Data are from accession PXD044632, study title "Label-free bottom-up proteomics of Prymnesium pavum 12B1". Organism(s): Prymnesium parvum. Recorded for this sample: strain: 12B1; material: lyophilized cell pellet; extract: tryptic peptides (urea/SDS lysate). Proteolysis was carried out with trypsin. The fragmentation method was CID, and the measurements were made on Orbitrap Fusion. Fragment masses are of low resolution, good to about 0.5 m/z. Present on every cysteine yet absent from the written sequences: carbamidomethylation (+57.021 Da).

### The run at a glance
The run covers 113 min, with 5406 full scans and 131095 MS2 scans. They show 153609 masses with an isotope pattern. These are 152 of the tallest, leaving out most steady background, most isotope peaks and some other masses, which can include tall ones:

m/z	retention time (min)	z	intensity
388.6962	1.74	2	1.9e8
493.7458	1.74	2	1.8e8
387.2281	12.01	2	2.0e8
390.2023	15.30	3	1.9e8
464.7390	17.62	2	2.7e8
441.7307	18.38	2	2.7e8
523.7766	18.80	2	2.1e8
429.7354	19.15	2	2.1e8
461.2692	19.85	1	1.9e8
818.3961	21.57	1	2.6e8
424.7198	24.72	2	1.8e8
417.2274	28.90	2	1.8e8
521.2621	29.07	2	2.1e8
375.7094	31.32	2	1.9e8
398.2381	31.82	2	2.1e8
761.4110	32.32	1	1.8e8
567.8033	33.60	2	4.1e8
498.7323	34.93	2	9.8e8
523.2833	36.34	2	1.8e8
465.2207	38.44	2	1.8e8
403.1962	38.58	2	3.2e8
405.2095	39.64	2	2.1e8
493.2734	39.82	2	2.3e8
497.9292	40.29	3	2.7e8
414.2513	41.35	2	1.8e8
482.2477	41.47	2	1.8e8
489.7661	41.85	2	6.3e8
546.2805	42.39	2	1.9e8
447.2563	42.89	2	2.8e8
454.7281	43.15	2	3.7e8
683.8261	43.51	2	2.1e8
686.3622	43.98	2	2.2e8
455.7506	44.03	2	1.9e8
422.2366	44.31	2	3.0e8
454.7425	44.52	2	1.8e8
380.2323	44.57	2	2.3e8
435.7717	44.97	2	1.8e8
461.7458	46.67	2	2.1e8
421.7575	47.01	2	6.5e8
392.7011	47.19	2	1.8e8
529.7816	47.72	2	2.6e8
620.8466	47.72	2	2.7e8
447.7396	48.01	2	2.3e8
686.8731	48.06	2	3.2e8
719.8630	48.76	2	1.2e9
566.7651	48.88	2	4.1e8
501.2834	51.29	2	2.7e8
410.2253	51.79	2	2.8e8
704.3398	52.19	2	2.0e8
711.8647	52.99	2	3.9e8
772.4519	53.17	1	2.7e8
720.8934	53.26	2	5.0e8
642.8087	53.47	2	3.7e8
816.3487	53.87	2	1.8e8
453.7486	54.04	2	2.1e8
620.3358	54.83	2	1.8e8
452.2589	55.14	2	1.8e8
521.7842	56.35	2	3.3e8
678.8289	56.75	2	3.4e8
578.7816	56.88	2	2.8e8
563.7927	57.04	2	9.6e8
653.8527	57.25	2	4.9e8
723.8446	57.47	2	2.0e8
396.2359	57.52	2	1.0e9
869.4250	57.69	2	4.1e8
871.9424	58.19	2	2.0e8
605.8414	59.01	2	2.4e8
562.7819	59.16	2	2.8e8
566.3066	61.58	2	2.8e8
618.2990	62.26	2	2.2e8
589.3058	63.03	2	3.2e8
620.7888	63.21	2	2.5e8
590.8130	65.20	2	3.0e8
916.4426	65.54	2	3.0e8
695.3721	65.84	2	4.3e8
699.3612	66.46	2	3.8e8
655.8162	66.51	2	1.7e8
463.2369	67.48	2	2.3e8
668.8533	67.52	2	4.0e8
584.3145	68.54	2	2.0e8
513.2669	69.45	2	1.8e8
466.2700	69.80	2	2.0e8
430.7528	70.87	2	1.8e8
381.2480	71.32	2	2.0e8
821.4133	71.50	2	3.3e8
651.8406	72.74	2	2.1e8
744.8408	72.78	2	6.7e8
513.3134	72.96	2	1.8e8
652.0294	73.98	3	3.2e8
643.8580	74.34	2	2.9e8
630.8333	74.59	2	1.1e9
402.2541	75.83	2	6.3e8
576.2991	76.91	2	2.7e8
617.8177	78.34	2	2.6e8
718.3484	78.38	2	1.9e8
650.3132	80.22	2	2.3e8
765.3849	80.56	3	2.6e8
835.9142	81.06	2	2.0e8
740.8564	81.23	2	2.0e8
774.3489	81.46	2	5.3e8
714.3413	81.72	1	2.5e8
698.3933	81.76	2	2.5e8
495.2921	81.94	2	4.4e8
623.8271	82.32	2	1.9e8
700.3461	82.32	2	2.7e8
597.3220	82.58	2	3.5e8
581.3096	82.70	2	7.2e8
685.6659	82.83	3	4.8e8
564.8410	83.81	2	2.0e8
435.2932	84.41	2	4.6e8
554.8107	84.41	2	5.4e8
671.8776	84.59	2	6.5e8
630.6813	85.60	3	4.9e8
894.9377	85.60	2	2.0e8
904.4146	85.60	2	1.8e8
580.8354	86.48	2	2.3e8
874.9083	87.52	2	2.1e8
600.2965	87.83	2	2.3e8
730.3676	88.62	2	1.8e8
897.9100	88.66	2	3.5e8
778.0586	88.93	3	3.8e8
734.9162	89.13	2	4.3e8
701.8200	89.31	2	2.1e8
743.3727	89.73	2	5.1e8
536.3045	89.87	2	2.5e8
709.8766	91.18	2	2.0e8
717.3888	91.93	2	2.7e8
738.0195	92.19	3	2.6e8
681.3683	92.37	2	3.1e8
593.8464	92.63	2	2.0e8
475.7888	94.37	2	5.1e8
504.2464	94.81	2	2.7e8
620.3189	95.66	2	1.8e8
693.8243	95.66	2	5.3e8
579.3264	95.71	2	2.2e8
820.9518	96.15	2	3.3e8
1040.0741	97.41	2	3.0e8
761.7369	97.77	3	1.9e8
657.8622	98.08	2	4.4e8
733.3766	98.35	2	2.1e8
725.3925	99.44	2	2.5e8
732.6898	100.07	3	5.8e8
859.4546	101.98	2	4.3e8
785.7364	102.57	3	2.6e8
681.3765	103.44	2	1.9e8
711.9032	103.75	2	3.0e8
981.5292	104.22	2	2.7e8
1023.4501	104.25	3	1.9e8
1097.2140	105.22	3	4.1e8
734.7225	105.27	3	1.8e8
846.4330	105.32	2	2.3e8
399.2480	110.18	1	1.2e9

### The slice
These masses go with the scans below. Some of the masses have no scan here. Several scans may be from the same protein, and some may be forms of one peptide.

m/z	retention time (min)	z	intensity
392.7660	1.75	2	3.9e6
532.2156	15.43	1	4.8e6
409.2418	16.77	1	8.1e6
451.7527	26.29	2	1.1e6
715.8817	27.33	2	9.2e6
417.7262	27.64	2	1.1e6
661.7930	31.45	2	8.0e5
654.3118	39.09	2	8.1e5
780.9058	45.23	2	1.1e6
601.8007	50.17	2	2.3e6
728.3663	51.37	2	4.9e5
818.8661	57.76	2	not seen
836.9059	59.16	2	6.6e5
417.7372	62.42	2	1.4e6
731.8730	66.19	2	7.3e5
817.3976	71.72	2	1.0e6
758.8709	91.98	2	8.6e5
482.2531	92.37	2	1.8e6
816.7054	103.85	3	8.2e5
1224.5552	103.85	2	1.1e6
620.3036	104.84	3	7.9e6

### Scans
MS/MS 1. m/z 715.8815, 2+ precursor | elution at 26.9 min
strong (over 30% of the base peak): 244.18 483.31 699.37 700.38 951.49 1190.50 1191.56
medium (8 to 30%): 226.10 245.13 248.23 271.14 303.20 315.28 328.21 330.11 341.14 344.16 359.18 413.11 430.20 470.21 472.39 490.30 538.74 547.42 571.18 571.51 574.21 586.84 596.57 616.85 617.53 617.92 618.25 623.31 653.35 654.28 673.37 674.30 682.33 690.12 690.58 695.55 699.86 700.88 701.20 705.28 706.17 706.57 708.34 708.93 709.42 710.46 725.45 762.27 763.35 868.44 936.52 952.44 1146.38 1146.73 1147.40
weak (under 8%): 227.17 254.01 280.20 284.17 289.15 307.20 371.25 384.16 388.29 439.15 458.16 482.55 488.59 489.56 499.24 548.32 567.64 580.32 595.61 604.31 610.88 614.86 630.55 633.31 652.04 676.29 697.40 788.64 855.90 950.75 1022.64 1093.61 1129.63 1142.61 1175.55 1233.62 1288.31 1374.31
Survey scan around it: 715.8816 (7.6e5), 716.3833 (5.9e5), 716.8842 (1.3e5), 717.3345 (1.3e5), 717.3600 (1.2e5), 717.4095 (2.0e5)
Sequence: unidentified

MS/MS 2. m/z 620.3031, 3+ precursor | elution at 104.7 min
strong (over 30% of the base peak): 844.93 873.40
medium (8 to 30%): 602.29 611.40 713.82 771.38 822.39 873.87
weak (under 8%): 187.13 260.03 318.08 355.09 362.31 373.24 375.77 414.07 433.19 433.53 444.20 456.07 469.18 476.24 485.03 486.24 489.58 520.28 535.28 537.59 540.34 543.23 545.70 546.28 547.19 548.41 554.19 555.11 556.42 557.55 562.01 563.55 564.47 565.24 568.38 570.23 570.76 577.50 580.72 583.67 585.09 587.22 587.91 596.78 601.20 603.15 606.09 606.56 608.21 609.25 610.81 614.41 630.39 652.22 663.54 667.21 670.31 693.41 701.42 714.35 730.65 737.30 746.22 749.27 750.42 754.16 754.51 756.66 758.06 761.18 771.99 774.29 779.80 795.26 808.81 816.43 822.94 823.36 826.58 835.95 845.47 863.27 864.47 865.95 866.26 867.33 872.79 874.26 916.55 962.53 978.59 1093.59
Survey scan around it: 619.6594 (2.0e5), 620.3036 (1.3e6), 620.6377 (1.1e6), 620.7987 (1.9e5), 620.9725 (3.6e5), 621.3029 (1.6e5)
Sequence: no confident match

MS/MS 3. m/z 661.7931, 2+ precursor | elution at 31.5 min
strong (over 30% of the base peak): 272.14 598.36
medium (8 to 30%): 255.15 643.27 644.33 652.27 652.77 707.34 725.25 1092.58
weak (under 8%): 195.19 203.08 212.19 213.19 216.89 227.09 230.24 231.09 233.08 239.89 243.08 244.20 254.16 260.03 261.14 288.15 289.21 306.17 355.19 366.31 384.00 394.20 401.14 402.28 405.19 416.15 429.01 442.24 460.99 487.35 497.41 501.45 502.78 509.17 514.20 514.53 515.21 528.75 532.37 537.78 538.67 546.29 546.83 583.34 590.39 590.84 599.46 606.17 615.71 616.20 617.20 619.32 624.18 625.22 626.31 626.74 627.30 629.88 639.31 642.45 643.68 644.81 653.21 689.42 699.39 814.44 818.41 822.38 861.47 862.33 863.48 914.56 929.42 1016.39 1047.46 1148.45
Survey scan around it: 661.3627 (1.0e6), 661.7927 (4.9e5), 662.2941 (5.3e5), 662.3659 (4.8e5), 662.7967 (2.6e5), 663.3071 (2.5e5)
Sequence: TEYDDTPPQTR
Probability correct: 0.99
Competing matches: none close
From: Uncharacterized protein (AB1Y20_012243, A0AB34IP83)
Peak identities: 501.45 (y4); 598.36 (y5); 699.39 (y6); 814.44 (y7); 929.42 (y8); 1092.58 (y9); 546.83 (y9^2); 231.09 (b2); 394.20 (b3); 509.17 (b4); 624.18 (b5); 725.25 (b6); 1148.45 (b10); 537.78 (y9-18^2); 606.17 (b5-18); 707.34 (b6-18); 366.31 (a3); 652.77 (precursor-18^2); 599.46 (y5 isotope); 625.22 (b5 isotope)

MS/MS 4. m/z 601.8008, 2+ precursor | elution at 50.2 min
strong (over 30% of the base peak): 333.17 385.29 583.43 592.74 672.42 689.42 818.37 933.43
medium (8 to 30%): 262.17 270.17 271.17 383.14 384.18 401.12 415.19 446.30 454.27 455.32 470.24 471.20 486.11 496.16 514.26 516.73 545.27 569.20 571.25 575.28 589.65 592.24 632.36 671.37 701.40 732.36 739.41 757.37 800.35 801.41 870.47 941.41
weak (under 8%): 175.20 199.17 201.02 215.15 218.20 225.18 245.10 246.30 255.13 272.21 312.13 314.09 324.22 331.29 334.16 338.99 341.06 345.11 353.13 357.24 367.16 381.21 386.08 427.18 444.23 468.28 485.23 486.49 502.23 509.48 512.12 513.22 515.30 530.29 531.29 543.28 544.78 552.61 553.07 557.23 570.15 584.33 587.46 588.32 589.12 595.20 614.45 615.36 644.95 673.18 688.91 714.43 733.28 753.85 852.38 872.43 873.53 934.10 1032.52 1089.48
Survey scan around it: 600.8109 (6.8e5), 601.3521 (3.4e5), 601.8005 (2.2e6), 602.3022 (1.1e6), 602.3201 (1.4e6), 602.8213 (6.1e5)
Sequence: LGVDEGGEIASR
Probability correct: 0.99
Competing matches: none close
From: Uncharacterized protein (AB1Y20_012243, A0AB34IP83)
Peak identities: 175.20 (y1); 262.17 (y2); 333.17 (y3); 446.30 (y4); 575.28 (y5); 632.36 (y6); 689.42 (y7); 818.37 (y8); 933.43 (y9); 1032.52 (y10); 516.73 (y10^2); 1089.48 (y11); 545.27 (y11^2); 270.17 (b3); 385.29 (b4); 514.26 (b5); 571.25 (b6); 757.37 (b8); 870.47 (b9); 941.41 (b10); 614.45 (y6-18); 671.37 (y7-18); 367.16 (b4-18); 739.41 (b8-18); 852.38 (b9-18); 357.24 (a4); 543.28 (a6); 592.74 (precursor-18^2); 515.30 (b5 isotope)

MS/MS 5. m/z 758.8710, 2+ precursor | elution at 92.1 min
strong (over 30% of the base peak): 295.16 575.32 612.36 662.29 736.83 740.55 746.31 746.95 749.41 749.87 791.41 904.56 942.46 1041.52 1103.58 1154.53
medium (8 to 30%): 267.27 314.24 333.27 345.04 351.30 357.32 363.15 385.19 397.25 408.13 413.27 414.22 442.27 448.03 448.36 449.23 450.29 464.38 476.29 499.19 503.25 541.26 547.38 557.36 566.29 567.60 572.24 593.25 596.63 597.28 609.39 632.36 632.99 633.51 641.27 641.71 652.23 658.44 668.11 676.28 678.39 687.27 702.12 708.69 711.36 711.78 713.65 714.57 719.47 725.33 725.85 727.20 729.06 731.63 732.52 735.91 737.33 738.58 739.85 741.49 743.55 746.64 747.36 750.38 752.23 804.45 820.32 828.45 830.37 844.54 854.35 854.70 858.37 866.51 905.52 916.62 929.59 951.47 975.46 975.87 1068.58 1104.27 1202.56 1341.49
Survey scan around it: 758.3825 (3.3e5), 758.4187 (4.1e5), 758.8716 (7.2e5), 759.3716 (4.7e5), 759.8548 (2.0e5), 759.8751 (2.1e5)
Sequence: FSQIVNDFNFSAK
Probability correct: 0.98
Competing matches: none close
From: Uncharacterized protein (AB1Y20_012243, A0AB34IP83)
Peak identities: 566.29 (y5); 357.32 (y6^2); 828.45 (y7); 942.46 (y8); 1041.52 (y9); 1154.53 (y10); 363.15 (b3); 476.29 (b4); 575.32 (b5); 804.45 (b7); 951.47 (b8); 557.36 (b5-18); 448.36 (a4); 547.38 (a5); 749.87 (precursor-18^2)

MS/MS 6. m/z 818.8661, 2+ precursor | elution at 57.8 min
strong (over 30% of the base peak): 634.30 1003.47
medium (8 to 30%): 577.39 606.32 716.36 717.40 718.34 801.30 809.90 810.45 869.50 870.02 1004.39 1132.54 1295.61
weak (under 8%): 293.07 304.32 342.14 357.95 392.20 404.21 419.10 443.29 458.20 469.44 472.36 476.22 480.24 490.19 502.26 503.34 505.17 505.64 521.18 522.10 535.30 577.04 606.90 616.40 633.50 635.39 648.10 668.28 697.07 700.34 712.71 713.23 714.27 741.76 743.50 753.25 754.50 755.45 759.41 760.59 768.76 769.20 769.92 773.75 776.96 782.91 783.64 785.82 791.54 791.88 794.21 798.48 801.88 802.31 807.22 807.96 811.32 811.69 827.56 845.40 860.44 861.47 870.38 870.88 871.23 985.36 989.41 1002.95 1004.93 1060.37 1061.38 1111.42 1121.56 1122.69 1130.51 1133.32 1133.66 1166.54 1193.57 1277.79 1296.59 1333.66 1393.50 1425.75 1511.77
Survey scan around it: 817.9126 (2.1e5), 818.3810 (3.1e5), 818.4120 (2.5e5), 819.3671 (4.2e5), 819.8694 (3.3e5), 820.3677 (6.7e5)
Sequence: VLEYEPEEATGDER
Probability correct: 0.99
Competing matches: none close
From: Uncharacterized protein (AB1Y20_012243, A0AB34IP83)
Peak identities: 304.32 (y2); 476.22 (y4); 577.39 (y5); 1003.47 (y9); 1132.54 (y10); 1295.61 (y11); 342.14 (b3); 634.30 (b5); 860.44 (b7); 989.41 (b8); 1333.66 (b12); 458.20 (y4-18); 759.41 (y7-18); 985.36 (y9-18); 616.40 (b5-18); 606.32 (a5); 809.90 (precursor-18^2); 635.39 (b5 isotope); 1004.39 (y9 isotope); 1296.59 (y11 isotope)

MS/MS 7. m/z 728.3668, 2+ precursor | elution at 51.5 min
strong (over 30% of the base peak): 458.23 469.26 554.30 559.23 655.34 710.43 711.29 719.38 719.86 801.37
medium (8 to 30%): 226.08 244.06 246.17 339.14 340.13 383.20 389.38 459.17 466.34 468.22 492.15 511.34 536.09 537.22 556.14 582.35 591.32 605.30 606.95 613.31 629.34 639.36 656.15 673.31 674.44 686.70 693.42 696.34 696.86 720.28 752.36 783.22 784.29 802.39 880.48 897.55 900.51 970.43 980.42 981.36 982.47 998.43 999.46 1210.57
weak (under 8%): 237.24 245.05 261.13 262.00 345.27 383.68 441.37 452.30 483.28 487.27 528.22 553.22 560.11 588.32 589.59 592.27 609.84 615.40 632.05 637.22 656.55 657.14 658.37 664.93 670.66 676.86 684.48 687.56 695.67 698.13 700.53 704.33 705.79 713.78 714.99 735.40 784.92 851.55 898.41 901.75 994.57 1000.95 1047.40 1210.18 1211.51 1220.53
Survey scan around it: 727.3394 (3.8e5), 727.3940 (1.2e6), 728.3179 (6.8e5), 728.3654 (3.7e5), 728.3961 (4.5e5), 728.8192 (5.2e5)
Sequence: VFNDEVLQQHAR
Probability correct: 0.99
Competing matches: none close
From: Uncharacterized protein (AB1Y20_012243, A0AB34IP83)
Peak identities: 246.17 (y2); 383.20 (y3); 511.34 (y4); 639.36 (y5); 752.36 (y6); 851.55 (y7); 980.42 (y8); 605.30 (b5); 704.33 (b6); 1210.57 (b10); 735.40 (y6-17); 458.23 (b4-18); 588.32 (b5-17); 719.38 (precursor-18^2); 1211.51 (b10 isotope)

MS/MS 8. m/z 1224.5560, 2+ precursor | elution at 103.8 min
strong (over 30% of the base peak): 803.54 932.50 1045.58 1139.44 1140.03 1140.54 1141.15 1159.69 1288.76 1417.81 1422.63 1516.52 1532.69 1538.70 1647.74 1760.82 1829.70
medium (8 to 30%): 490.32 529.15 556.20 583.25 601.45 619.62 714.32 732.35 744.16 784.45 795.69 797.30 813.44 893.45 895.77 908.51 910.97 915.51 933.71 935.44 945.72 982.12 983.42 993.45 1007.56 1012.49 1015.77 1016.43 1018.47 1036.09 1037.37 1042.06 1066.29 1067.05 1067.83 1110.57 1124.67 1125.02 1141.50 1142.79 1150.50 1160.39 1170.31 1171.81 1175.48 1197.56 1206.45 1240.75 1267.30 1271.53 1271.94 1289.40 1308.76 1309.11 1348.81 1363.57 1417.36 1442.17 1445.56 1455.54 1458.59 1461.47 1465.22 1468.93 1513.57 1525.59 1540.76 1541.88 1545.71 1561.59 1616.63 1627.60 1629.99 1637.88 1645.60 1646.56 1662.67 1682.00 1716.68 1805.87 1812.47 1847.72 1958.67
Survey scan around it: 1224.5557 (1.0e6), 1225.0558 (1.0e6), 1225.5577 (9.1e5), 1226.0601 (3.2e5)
Sequence: EVENESLDDEENLEALETEIK
Probability correct: 0.99
Competing matches: none close
From: Protein kinase domain-containing protein (AB1Y20_022884, A0AB34JE27)
Peak identities: 490.32 (y4); 732.35 (y6); 803.54 (y7); 932.50 (y8); 1045.58 (y9); 1159.69 (y10); 1288.76 (y11); 1417.81 (y12); 1532.69 (y13); 1647.74 (y14); 1760.82 (y15); 1847.72 (y16); 1110.57 (y19^2); 1160.39 (b10); 1289.40 (b11); 1516.52 (b13); 1645.60 (b14); 1716.68 (b15); 1829.70 (b16); 1958.67 (b17); 714.32 (y6-18); 583.25 (b5-18); 784.45 (b7-17); 1627.60 (b14-18); 1271.53 (b11-18 or y11-17); 1646.56 (b14 isotope)

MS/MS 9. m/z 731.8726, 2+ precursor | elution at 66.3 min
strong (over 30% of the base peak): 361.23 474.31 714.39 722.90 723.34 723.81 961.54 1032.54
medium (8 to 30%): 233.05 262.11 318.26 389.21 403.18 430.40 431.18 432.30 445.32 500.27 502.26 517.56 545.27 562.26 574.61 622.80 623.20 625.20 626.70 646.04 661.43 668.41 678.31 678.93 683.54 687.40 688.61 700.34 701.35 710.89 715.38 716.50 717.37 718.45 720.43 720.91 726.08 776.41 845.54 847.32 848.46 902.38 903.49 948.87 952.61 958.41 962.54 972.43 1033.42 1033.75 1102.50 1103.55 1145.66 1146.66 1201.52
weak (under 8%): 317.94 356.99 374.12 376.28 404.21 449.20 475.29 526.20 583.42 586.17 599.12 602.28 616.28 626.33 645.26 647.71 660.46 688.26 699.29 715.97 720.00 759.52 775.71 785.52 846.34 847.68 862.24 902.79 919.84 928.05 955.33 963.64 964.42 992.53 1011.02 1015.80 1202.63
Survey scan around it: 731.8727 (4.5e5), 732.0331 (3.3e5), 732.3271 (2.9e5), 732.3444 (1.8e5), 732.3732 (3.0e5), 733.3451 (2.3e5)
Sequence: GPYIANCNVIVSR
Probability correct: 0.99
Competing matches: none close
From: Uncharacterized protein (AB1Y20_012243, A0AB34IP83)
Peak identities: 262.11 (y2); 361.23 (y3); 474.31 (y4); 687.40 (y6); 847.32 (y7); 961.54 (y8); 1032.54 (y9); 1145.66 (y10); 318.26 (b3); 431.18 (b4); 502.26 (b5); 616.28 (b6); 776.41 (b7); 1102.50 (b10); 1201.52 (b11); 972.43 (b9-17); 403.18 (a4); 723.34 (precursor-18^2); 475.29 (y4 isotope); 688.26 (y6 isotope); 962.54 (y8 isotope); 1033.42 (y9 isotope); 1103.55 (b10 isotope); 1146.66 (y10 isotope); 1202.63 (b11 isotope)

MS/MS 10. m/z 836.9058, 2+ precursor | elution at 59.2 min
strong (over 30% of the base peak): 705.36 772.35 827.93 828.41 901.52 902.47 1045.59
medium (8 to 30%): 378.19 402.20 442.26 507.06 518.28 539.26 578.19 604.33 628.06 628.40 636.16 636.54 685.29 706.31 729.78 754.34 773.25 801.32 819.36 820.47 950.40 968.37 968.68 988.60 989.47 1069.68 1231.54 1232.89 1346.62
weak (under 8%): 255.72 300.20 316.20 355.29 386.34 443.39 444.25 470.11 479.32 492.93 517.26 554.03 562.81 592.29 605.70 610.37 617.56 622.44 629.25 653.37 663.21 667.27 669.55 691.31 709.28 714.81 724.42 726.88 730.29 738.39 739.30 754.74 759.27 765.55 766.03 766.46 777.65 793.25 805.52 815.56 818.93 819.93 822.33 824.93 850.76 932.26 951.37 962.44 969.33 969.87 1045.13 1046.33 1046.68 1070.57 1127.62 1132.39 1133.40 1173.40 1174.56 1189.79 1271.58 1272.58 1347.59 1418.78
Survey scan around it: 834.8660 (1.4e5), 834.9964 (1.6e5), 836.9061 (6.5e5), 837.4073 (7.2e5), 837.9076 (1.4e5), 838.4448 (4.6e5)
Sequence: AALADGEGSPVTSDGGIR
Probability correct: 0.99
Competing matches: none close
From: peptidylprolyl isomerase (AB1Y20_005829, A0AB34J2R0)
Peak identities: 402.20 (y4); 517.26 (y5); 604.33 (y6); 705.36 (y7); 901.52 (y9); 988.60 (y10); 1045.59 (y11); 1231.54 (y13); 1346.62 (y14); 801.32 (y17^2); 442.26 (b5); 628.40 (b7); 685.29 (b8); 772.35 (b9); 968.37 (b11); 1069.68 (b12); 1271.58 (b14); 610.37 (b7-18); 667.27 (b8-18); 754.34 (b9-18); 950.40 (b11-18); 827.93 (precursor-18^2); 443.39 (b5 isotope); 629.25 (b7 isotope); 706.31 (y7 isotope); 773.25 (b9 isotope); 902.47 (y9 isotope); 951.37 (b11-18 isotope); 989.47 (y10 isotope); 1070.57 (b12 isotope); 1347.59 (y14 isotope)

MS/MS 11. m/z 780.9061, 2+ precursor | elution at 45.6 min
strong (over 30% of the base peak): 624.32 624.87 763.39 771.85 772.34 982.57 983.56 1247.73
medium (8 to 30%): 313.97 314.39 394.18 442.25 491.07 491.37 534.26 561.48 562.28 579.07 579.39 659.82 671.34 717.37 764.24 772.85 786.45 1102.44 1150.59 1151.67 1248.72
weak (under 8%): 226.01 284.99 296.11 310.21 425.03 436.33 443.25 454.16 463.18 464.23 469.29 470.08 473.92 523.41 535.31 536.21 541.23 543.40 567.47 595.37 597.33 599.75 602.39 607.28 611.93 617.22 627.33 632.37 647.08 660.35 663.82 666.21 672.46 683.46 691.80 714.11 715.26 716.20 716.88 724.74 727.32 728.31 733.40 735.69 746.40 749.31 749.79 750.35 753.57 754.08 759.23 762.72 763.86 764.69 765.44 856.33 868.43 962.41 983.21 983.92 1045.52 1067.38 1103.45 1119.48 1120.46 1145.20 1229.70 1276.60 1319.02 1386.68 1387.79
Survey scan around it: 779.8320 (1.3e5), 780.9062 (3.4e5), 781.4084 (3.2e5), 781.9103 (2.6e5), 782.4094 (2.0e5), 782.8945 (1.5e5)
Sequence: QNAPPAPVDQTPAVR
Probability correct: 0.99
Competing matches: none close
From: Protein kinase domain-containing protein (AB1Y20_022884, A0AB34JE27)
Peak identities: 442.25 (y4); 543.40 (y5); 671.34 (y6); 786.45 (y7); 982.57 (y9); 1150.59 (y11); 1247.73 (y12); 624.32 (y12^2); 659.82 (y13^2); 717.37 (y14^2); 313.97 (b3); 579.39 (b6); 1119.48 (b11); 1386.68 (b14); 868.43 (y8-17); 1229.70 (y12-18); 226.01 (b2-17); 296.11 (b3-18); 394.18 (b4-17); 491.07 (b5-17); 561.48 (b6-18); 562.28 (b6-17); 1102.44 (b11-17); 772.34 (precursor-18^2); 672.46 (y6 isotope); 1103.45 (b11-17 isotope); 1151.67 (y11 isotope); 1248.72 (y12 isotope)

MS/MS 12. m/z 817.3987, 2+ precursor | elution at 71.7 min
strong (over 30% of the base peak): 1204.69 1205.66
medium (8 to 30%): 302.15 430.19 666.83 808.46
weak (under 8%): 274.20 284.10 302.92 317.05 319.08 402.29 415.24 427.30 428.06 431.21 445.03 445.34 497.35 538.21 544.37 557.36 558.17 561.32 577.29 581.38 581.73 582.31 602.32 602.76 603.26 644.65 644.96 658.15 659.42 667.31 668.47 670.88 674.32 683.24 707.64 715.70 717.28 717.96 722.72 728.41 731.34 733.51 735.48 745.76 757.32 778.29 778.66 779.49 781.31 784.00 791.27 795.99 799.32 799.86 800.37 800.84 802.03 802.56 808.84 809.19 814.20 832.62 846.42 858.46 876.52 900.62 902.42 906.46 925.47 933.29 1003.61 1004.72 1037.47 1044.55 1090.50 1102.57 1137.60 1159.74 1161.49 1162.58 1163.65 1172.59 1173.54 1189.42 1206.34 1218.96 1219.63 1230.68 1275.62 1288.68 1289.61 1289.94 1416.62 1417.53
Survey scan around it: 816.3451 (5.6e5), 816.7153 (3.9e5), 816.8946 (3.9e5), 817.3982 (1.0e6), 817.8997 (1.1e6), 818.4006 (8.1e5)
Sequence: DWQPSNQAYVQVAK
Probability correct: 0.99
Competing matches: none close
From: Uncharacterized protein (AB1Y20_012243, A0AB34IP83)
Peak identities: 445.34 (y4); 544.37 (y5); 906.46 (y8); 1204.69 (y11); 666.83 (y12^2); 302.15 (b2); 430.19 (b3); 1090.50 (b9); 1416.62 (b12); 1003.61 (y9-17); 284.10 (b2-18); 1172.59 (b10-17); 274.20 (a2); 402.29 (a3); 808.46 (precursor-18^2); 431.21 (b3 isotope); 1004.72 (y9-17 isotope); 1205.66 (y11 isotope); 1417.53 (b12 isotope)

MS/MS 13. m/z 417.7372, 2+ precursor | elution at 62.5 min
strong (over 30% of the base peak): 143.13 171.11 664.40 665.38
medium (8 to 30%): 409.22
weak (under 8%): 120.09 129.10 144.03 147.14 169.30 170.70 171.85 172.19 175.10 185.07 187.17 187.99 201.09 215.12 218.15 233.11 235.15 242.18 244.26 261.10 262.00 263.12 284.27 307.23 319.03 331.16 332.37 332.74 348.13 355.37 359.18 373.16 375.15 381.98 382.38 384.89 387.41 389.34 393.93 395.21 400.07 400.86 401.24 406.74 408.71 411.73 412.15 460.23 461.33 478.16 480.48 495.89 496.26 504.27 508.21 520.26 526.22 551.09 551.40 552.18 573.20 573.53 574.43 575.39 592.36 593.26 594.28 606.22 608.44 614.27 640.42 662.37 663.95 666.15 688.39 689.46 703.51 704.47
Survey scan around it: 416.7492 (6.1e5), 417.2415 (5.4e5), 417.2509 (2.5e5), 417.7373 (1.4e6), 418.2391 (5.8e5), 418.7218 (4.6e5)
Sequence: AVADFLAK
Probability correct: 0.99
Competing matches: none close
From: Uncharacterized protein (AB1Y20_012243, A0AB34IP83)
Peak identities: 593.26 (y5); 664.40 (y6); 171.11 (b2); 242.18 (b3); 143.13 (a2); 408.71 (precursor-18^2); 594.28 (y5 isotope); 665.38 (y6 isotope)

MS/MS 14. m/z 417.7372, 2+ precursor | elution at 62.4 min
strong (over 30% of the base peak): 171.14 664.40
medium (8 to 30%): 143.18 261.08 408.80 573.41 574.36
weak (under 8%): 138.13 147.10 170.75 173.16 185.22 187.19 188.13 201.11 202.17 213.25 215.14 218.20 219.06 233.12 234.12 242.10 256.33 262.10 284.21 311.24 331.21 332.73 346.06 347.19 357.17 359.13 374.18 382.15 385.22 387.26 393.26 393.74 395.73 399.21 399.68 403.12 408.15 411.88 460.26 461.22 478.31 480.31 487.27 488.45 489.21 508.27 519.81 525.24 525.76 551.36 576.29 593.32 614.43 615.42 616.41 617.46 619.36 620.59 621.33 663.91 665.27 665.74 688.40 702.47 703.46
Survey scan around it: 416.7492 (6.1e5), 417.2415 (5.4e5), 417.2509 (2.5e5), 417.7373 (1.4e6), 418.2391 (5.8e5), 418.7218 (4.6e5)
Same precursor as scan 13 and at about the same time. Shared peaks include scan 13's b2, b3, y5 and y6.
Sequence: AVADFLAK
Probability correct: 0.99
Competing matches: none close
From: Uncharacterized protein (AB1Y20_012243, A0AB34IP83)
Peak identities: 218.20 (y2); 593.32 (y5); 664.40 (y6); 171.14 (b2); 242.10 (b3); 201.11 (y2-17); 143.18 (a2); 408.80 (precursor-18^2); 665.27 (y6 isotope)

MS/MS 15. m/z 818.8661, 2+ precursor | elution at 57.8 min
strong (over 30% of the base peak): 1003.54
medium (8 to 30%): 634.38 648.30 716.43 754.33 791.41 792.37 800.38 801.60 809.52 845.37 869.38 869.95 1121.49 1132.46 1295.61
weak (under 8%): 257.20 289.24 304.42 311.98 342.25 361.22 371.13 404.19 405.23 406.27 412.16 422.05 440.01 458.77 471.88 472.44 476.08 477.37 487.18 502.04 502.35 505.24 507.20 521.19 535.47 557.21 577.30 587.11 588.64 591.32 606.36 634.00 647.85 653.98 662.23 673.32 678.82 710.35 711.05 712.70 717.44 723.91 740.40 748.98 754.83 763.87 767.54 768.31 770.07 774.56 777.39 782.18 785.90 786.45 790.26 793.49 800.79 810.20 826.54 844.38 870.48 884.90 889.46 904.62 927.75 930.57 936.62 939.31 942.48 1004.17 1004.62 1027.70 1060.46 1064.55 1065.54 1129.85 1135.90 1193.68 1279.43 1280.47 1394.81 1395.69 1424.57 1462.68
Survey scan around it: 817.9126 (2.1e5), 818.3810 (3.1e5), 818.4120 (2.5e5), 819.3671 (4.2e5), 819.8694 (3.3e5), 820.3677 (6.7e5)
Same precursor as scan 6 and at about the same time. The peaks in common include that scan's b3, b5, y5, y9, y10 and y11.
Sequence: VLEYEPEEATGDER
Probability correct: 0.99
Competing matches: none close
From: Uncharacterized protein (AB1Y20_012243, A0AB34IP83)
Peak identities: 577.30 (y5); 648.30 (y6); 777.39 (y7); 1003.54 (y9); 1132.46 (y10); 1295.61 (y11); 1424.57 (y12); 342.25 (b3); 505.24 (b4); 634.38 (b5); 1060.46 (b9); 1462.68 (b13); 477.37 (a4); 606.36 (a5)

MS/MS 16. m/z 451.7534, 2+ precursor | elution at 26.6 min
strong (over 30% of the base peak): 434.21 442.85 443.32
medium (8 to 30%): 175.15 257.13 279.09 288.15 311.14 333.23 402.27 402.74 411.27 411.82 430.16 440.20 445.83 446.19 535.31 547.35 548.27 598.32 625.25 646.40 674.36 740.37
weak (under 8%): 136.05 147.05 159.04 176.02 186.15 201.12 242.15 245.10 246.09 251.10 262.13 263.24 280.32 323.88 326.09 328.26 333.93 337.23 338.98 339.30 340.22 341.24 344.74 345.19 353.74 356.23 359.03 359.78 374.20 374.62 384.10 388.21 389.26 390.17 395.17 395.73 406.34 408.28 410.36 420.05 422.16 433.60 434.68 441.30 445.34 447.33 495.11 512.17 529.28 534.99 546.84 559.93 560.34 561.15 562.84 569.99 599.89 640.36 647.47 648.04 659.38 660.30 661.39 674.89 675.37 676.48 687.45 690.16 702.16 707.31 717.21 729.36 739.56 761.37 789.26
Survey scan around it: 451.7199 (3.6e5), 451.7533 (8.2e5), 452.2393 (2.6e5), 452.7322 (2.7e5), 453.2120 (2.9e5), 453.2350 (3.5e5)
Sequence: QGAVTLASR
Probability correct: 0.95
Competing matches: none close
From: Uncharacterized protein (AB1Y20_012243, A0AB34IP83)
Peak identities: 175.15 (y1); 262.13 (y2); 333.23 (y3); 446.19 (y4); 547.35 (y5); 646.40 (y6); 186.15 (b2); 257.13 (b3); 356.23 (b4); 245.10 (y2-17); 529.28 (y5-18); 440.20 (b5-17); 442.85 (precursor-18^2); 447.33 (y4 isotope); 548.27 (y5 isotope); 647.47 (y6 isotope)

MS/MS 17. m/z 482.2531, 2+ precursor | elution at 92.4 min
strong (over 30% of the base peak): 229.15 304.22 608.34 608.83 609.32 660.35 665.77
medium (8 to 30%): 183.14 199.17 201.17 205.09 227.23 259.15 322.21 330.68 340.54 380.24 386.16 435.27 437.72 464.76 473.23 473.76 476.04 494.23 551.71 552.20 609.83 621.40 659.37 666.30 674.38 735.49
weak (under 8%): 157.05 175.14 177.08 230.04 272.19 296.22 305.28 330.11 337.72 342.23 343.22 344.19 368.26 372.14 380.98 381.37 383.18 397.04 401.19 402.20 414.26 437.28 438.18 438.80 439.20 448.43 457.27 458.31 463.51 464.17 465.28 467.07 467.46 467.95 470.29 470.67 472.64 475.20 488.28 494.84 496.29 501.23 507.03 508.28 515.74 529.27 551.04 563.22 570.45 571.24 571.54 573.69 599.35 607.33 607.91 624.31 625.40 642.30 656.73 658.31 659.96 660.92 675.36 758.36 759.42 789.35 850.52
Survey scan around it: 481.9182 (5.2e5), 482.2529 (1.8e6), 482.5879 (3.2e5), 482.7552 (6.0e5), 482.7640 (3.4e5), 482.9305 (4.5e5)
Sequence: LDNWLFR
Probability correct: 0.98
Competing matches: none close
From: Selenide, water dikinase (AB1Y20_008423, A0AB34IT71)
Peak identities: 175.14 (y1); 322.21 (y2); 435.27 (y3); 621.40 (y4); 735.49 (y5); 850.52 (y6); 229.15 (b2); 529.27 (b4); 642.30 (b5); 789.35 (b6); 304.22 (y2-18); 624.31 (b5-18); 201.17 (a2); 473.23 (precursor-18^2)

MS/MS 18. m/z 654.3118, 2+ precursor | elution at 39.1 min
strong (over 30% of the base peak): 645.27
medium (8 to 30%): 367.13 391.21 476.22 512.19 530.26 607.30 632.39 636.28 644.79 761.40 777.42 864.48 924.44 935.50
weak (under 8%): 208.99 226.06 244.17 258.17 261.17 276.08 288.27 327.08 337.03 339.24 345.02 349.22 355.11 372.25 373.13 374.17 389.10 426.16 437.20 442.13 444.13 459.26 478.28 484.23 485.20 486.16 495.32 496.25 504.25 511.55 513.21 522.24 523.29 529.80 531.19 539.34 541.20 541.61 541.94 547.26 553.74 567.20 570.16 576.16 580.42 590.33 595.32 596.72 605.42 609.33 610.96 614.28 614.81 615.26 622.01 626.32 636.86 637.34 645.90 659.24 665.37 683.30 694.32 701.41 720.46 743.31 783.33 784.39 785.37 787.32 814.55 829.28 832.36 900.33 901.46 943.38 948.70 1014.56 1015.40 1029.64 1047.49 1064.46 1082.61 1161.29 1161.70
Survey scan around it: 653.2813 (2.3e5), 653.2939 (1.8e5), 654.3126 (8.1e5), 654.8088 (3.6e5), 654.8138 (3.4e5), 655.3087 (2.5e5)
Sequence: VGSEASGLMSQNK
Probability correct: 0.99
Competing matches: none close
From: Uncharacterized protein (AB1Y20_012243, A0AB34IP83)
Peak identities: 261.17 (y2); 476.22 (y4); 607.30 (y5); 720.46 (y6); 777.42 (y7); 864.48 (y8); 935.50 (y9); 373.13 (b4); 444.13 (b5); 701.41 (b8); 832.36 (b9); 590.33 (y5-17); 355.11 (b4-18); 426.16 (b5-18); 683.30 (b8-18); 645.27 (precursor-18^2)

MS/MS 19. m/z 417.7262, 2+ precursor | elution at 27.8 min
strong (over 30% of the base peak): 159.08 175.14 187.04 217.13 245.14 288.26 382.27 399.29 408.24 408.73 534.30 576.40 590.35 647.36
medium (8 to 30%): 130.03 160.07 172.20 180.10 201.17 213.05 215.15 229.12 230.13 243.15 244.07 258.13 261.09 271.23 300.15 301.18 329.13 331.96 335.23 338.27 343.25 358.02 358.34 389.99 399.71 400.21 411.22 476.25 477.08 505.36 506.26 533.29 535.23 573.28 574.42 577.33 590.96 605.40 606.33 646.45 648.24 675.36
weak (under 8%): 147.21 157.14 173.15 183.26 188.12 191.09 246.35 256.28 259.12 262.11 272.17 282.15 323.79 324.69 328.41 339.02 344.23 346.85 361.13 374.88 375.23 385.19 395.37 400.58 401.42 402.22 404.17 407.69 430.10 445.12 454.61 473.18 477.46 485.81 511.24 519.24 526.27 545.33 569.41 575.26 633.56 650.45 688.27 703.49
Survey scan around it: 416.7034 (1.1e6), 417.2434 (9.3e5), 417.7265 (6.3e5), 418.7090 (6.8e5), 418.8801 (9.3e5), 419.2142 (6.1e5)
Sequence: MIISQSR
Probability correct: 0.75
Competing matches: something unlisted (0.25)
From: Uncharacterized protein (AB1Y20_012243, A0AB34IP83), if the peptide is right
Peak identities: 175.14 (y1); 477.08 (y4); 590.35 (y5); 703.49 (y6); 245.14 (b2); 358.34 (b3); 445.12 (b4); 573.28 (b5); 157.14 (y1-18); 217.13 (a2); 408.73 (precursor-18^2)

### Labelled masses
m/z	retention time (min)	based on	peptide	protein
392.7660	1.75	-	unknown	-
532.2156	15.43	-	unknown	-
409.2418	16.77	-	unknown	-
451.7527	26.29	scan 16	QGAVTLASR	Uncharacterized protein (A0AB34IP83)
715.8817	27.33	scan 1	unknown	-
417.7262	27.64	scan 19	MIISQSR (uncertain)	Uncharacterized protein (A0AB34IP83), if the peptide is right
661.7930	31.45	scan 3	TEYDDTPPQTR	Uncharacterized protein (A0AB34IP83)
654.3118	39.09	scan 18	VGSEASGLMSQNK	Uncharacterized protein (A0AB34IP83)
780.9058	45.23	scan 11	QNAPPAPVDQTPAVR	Protein kinase domain-containing protein (A0AB34JE27)
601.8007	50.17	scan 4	LGVDEGGEIASR	Uncharacterized protein (A0AB34IP83)
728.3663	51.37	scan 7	VFNDEVLQQHAR	Uncharacterized protein (A0AB34IP83)
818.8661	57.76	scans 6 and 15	VLEYEPEEATGDER	Uncharacterized protein (A0AB34IP83)
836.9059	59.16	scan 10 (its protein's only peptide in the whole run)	AALADGEGSPVTSDGGIR	peptidylprolyl isomerase (A0AB34J2R0) (rests on one peptide)
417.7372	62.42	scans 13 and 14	AVADFLAK	Uncharacterized protein (A0AB34IP83)
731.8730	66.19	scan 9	GPYIANCNVIVSR	Uncharacterized protein (A0AB34IP83)
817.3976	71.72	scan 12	DWQPSNQAYVQVAK	Uncharacterized protein (A0AB34IP83)
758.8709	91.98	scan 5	FSQIVNDFNFSAK	Uncharacterized protein (A0AB34IP83)
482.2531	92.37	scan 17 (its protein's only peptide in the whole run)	LDNWLFR	Selenide, water dikinase (A0AB34IT71) (rests on one peptide)
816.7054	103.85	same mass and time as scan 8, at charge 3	EVENESLDDEENLEALETEIK	Protein kinase domain-containing protein (A0AB34JE27)
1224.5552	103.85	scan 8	EVENESLDDEENLEALETEIK	Protein kinase domain-containing protein (A0AB34JE27)
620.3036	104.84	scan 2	unknown	-

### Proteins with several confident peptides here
- Scans 3, 4, 5, 6, 7, 9, 12, 13, 14, 15, 16 and 18: 10 peptides of Uncharacterized protein (AB1Y20_012243, A0AB34IP83). These scans cover residues 937-947, 1119-1132, 1231-1243, 1415-1426, 2098-2110, 2181-2192, 2428-2440, 3124-3131, 3351-3364 and 3443-3451 of its 3778 residues. Scan 19 may belong here too.
- Scans 8 and 11: 2 peptides of Protein kinase domain-containing protein (AB1Y20_022884, A0AB34JE27). These scans cover residues 62-82 and 319-333 of its 349 residues.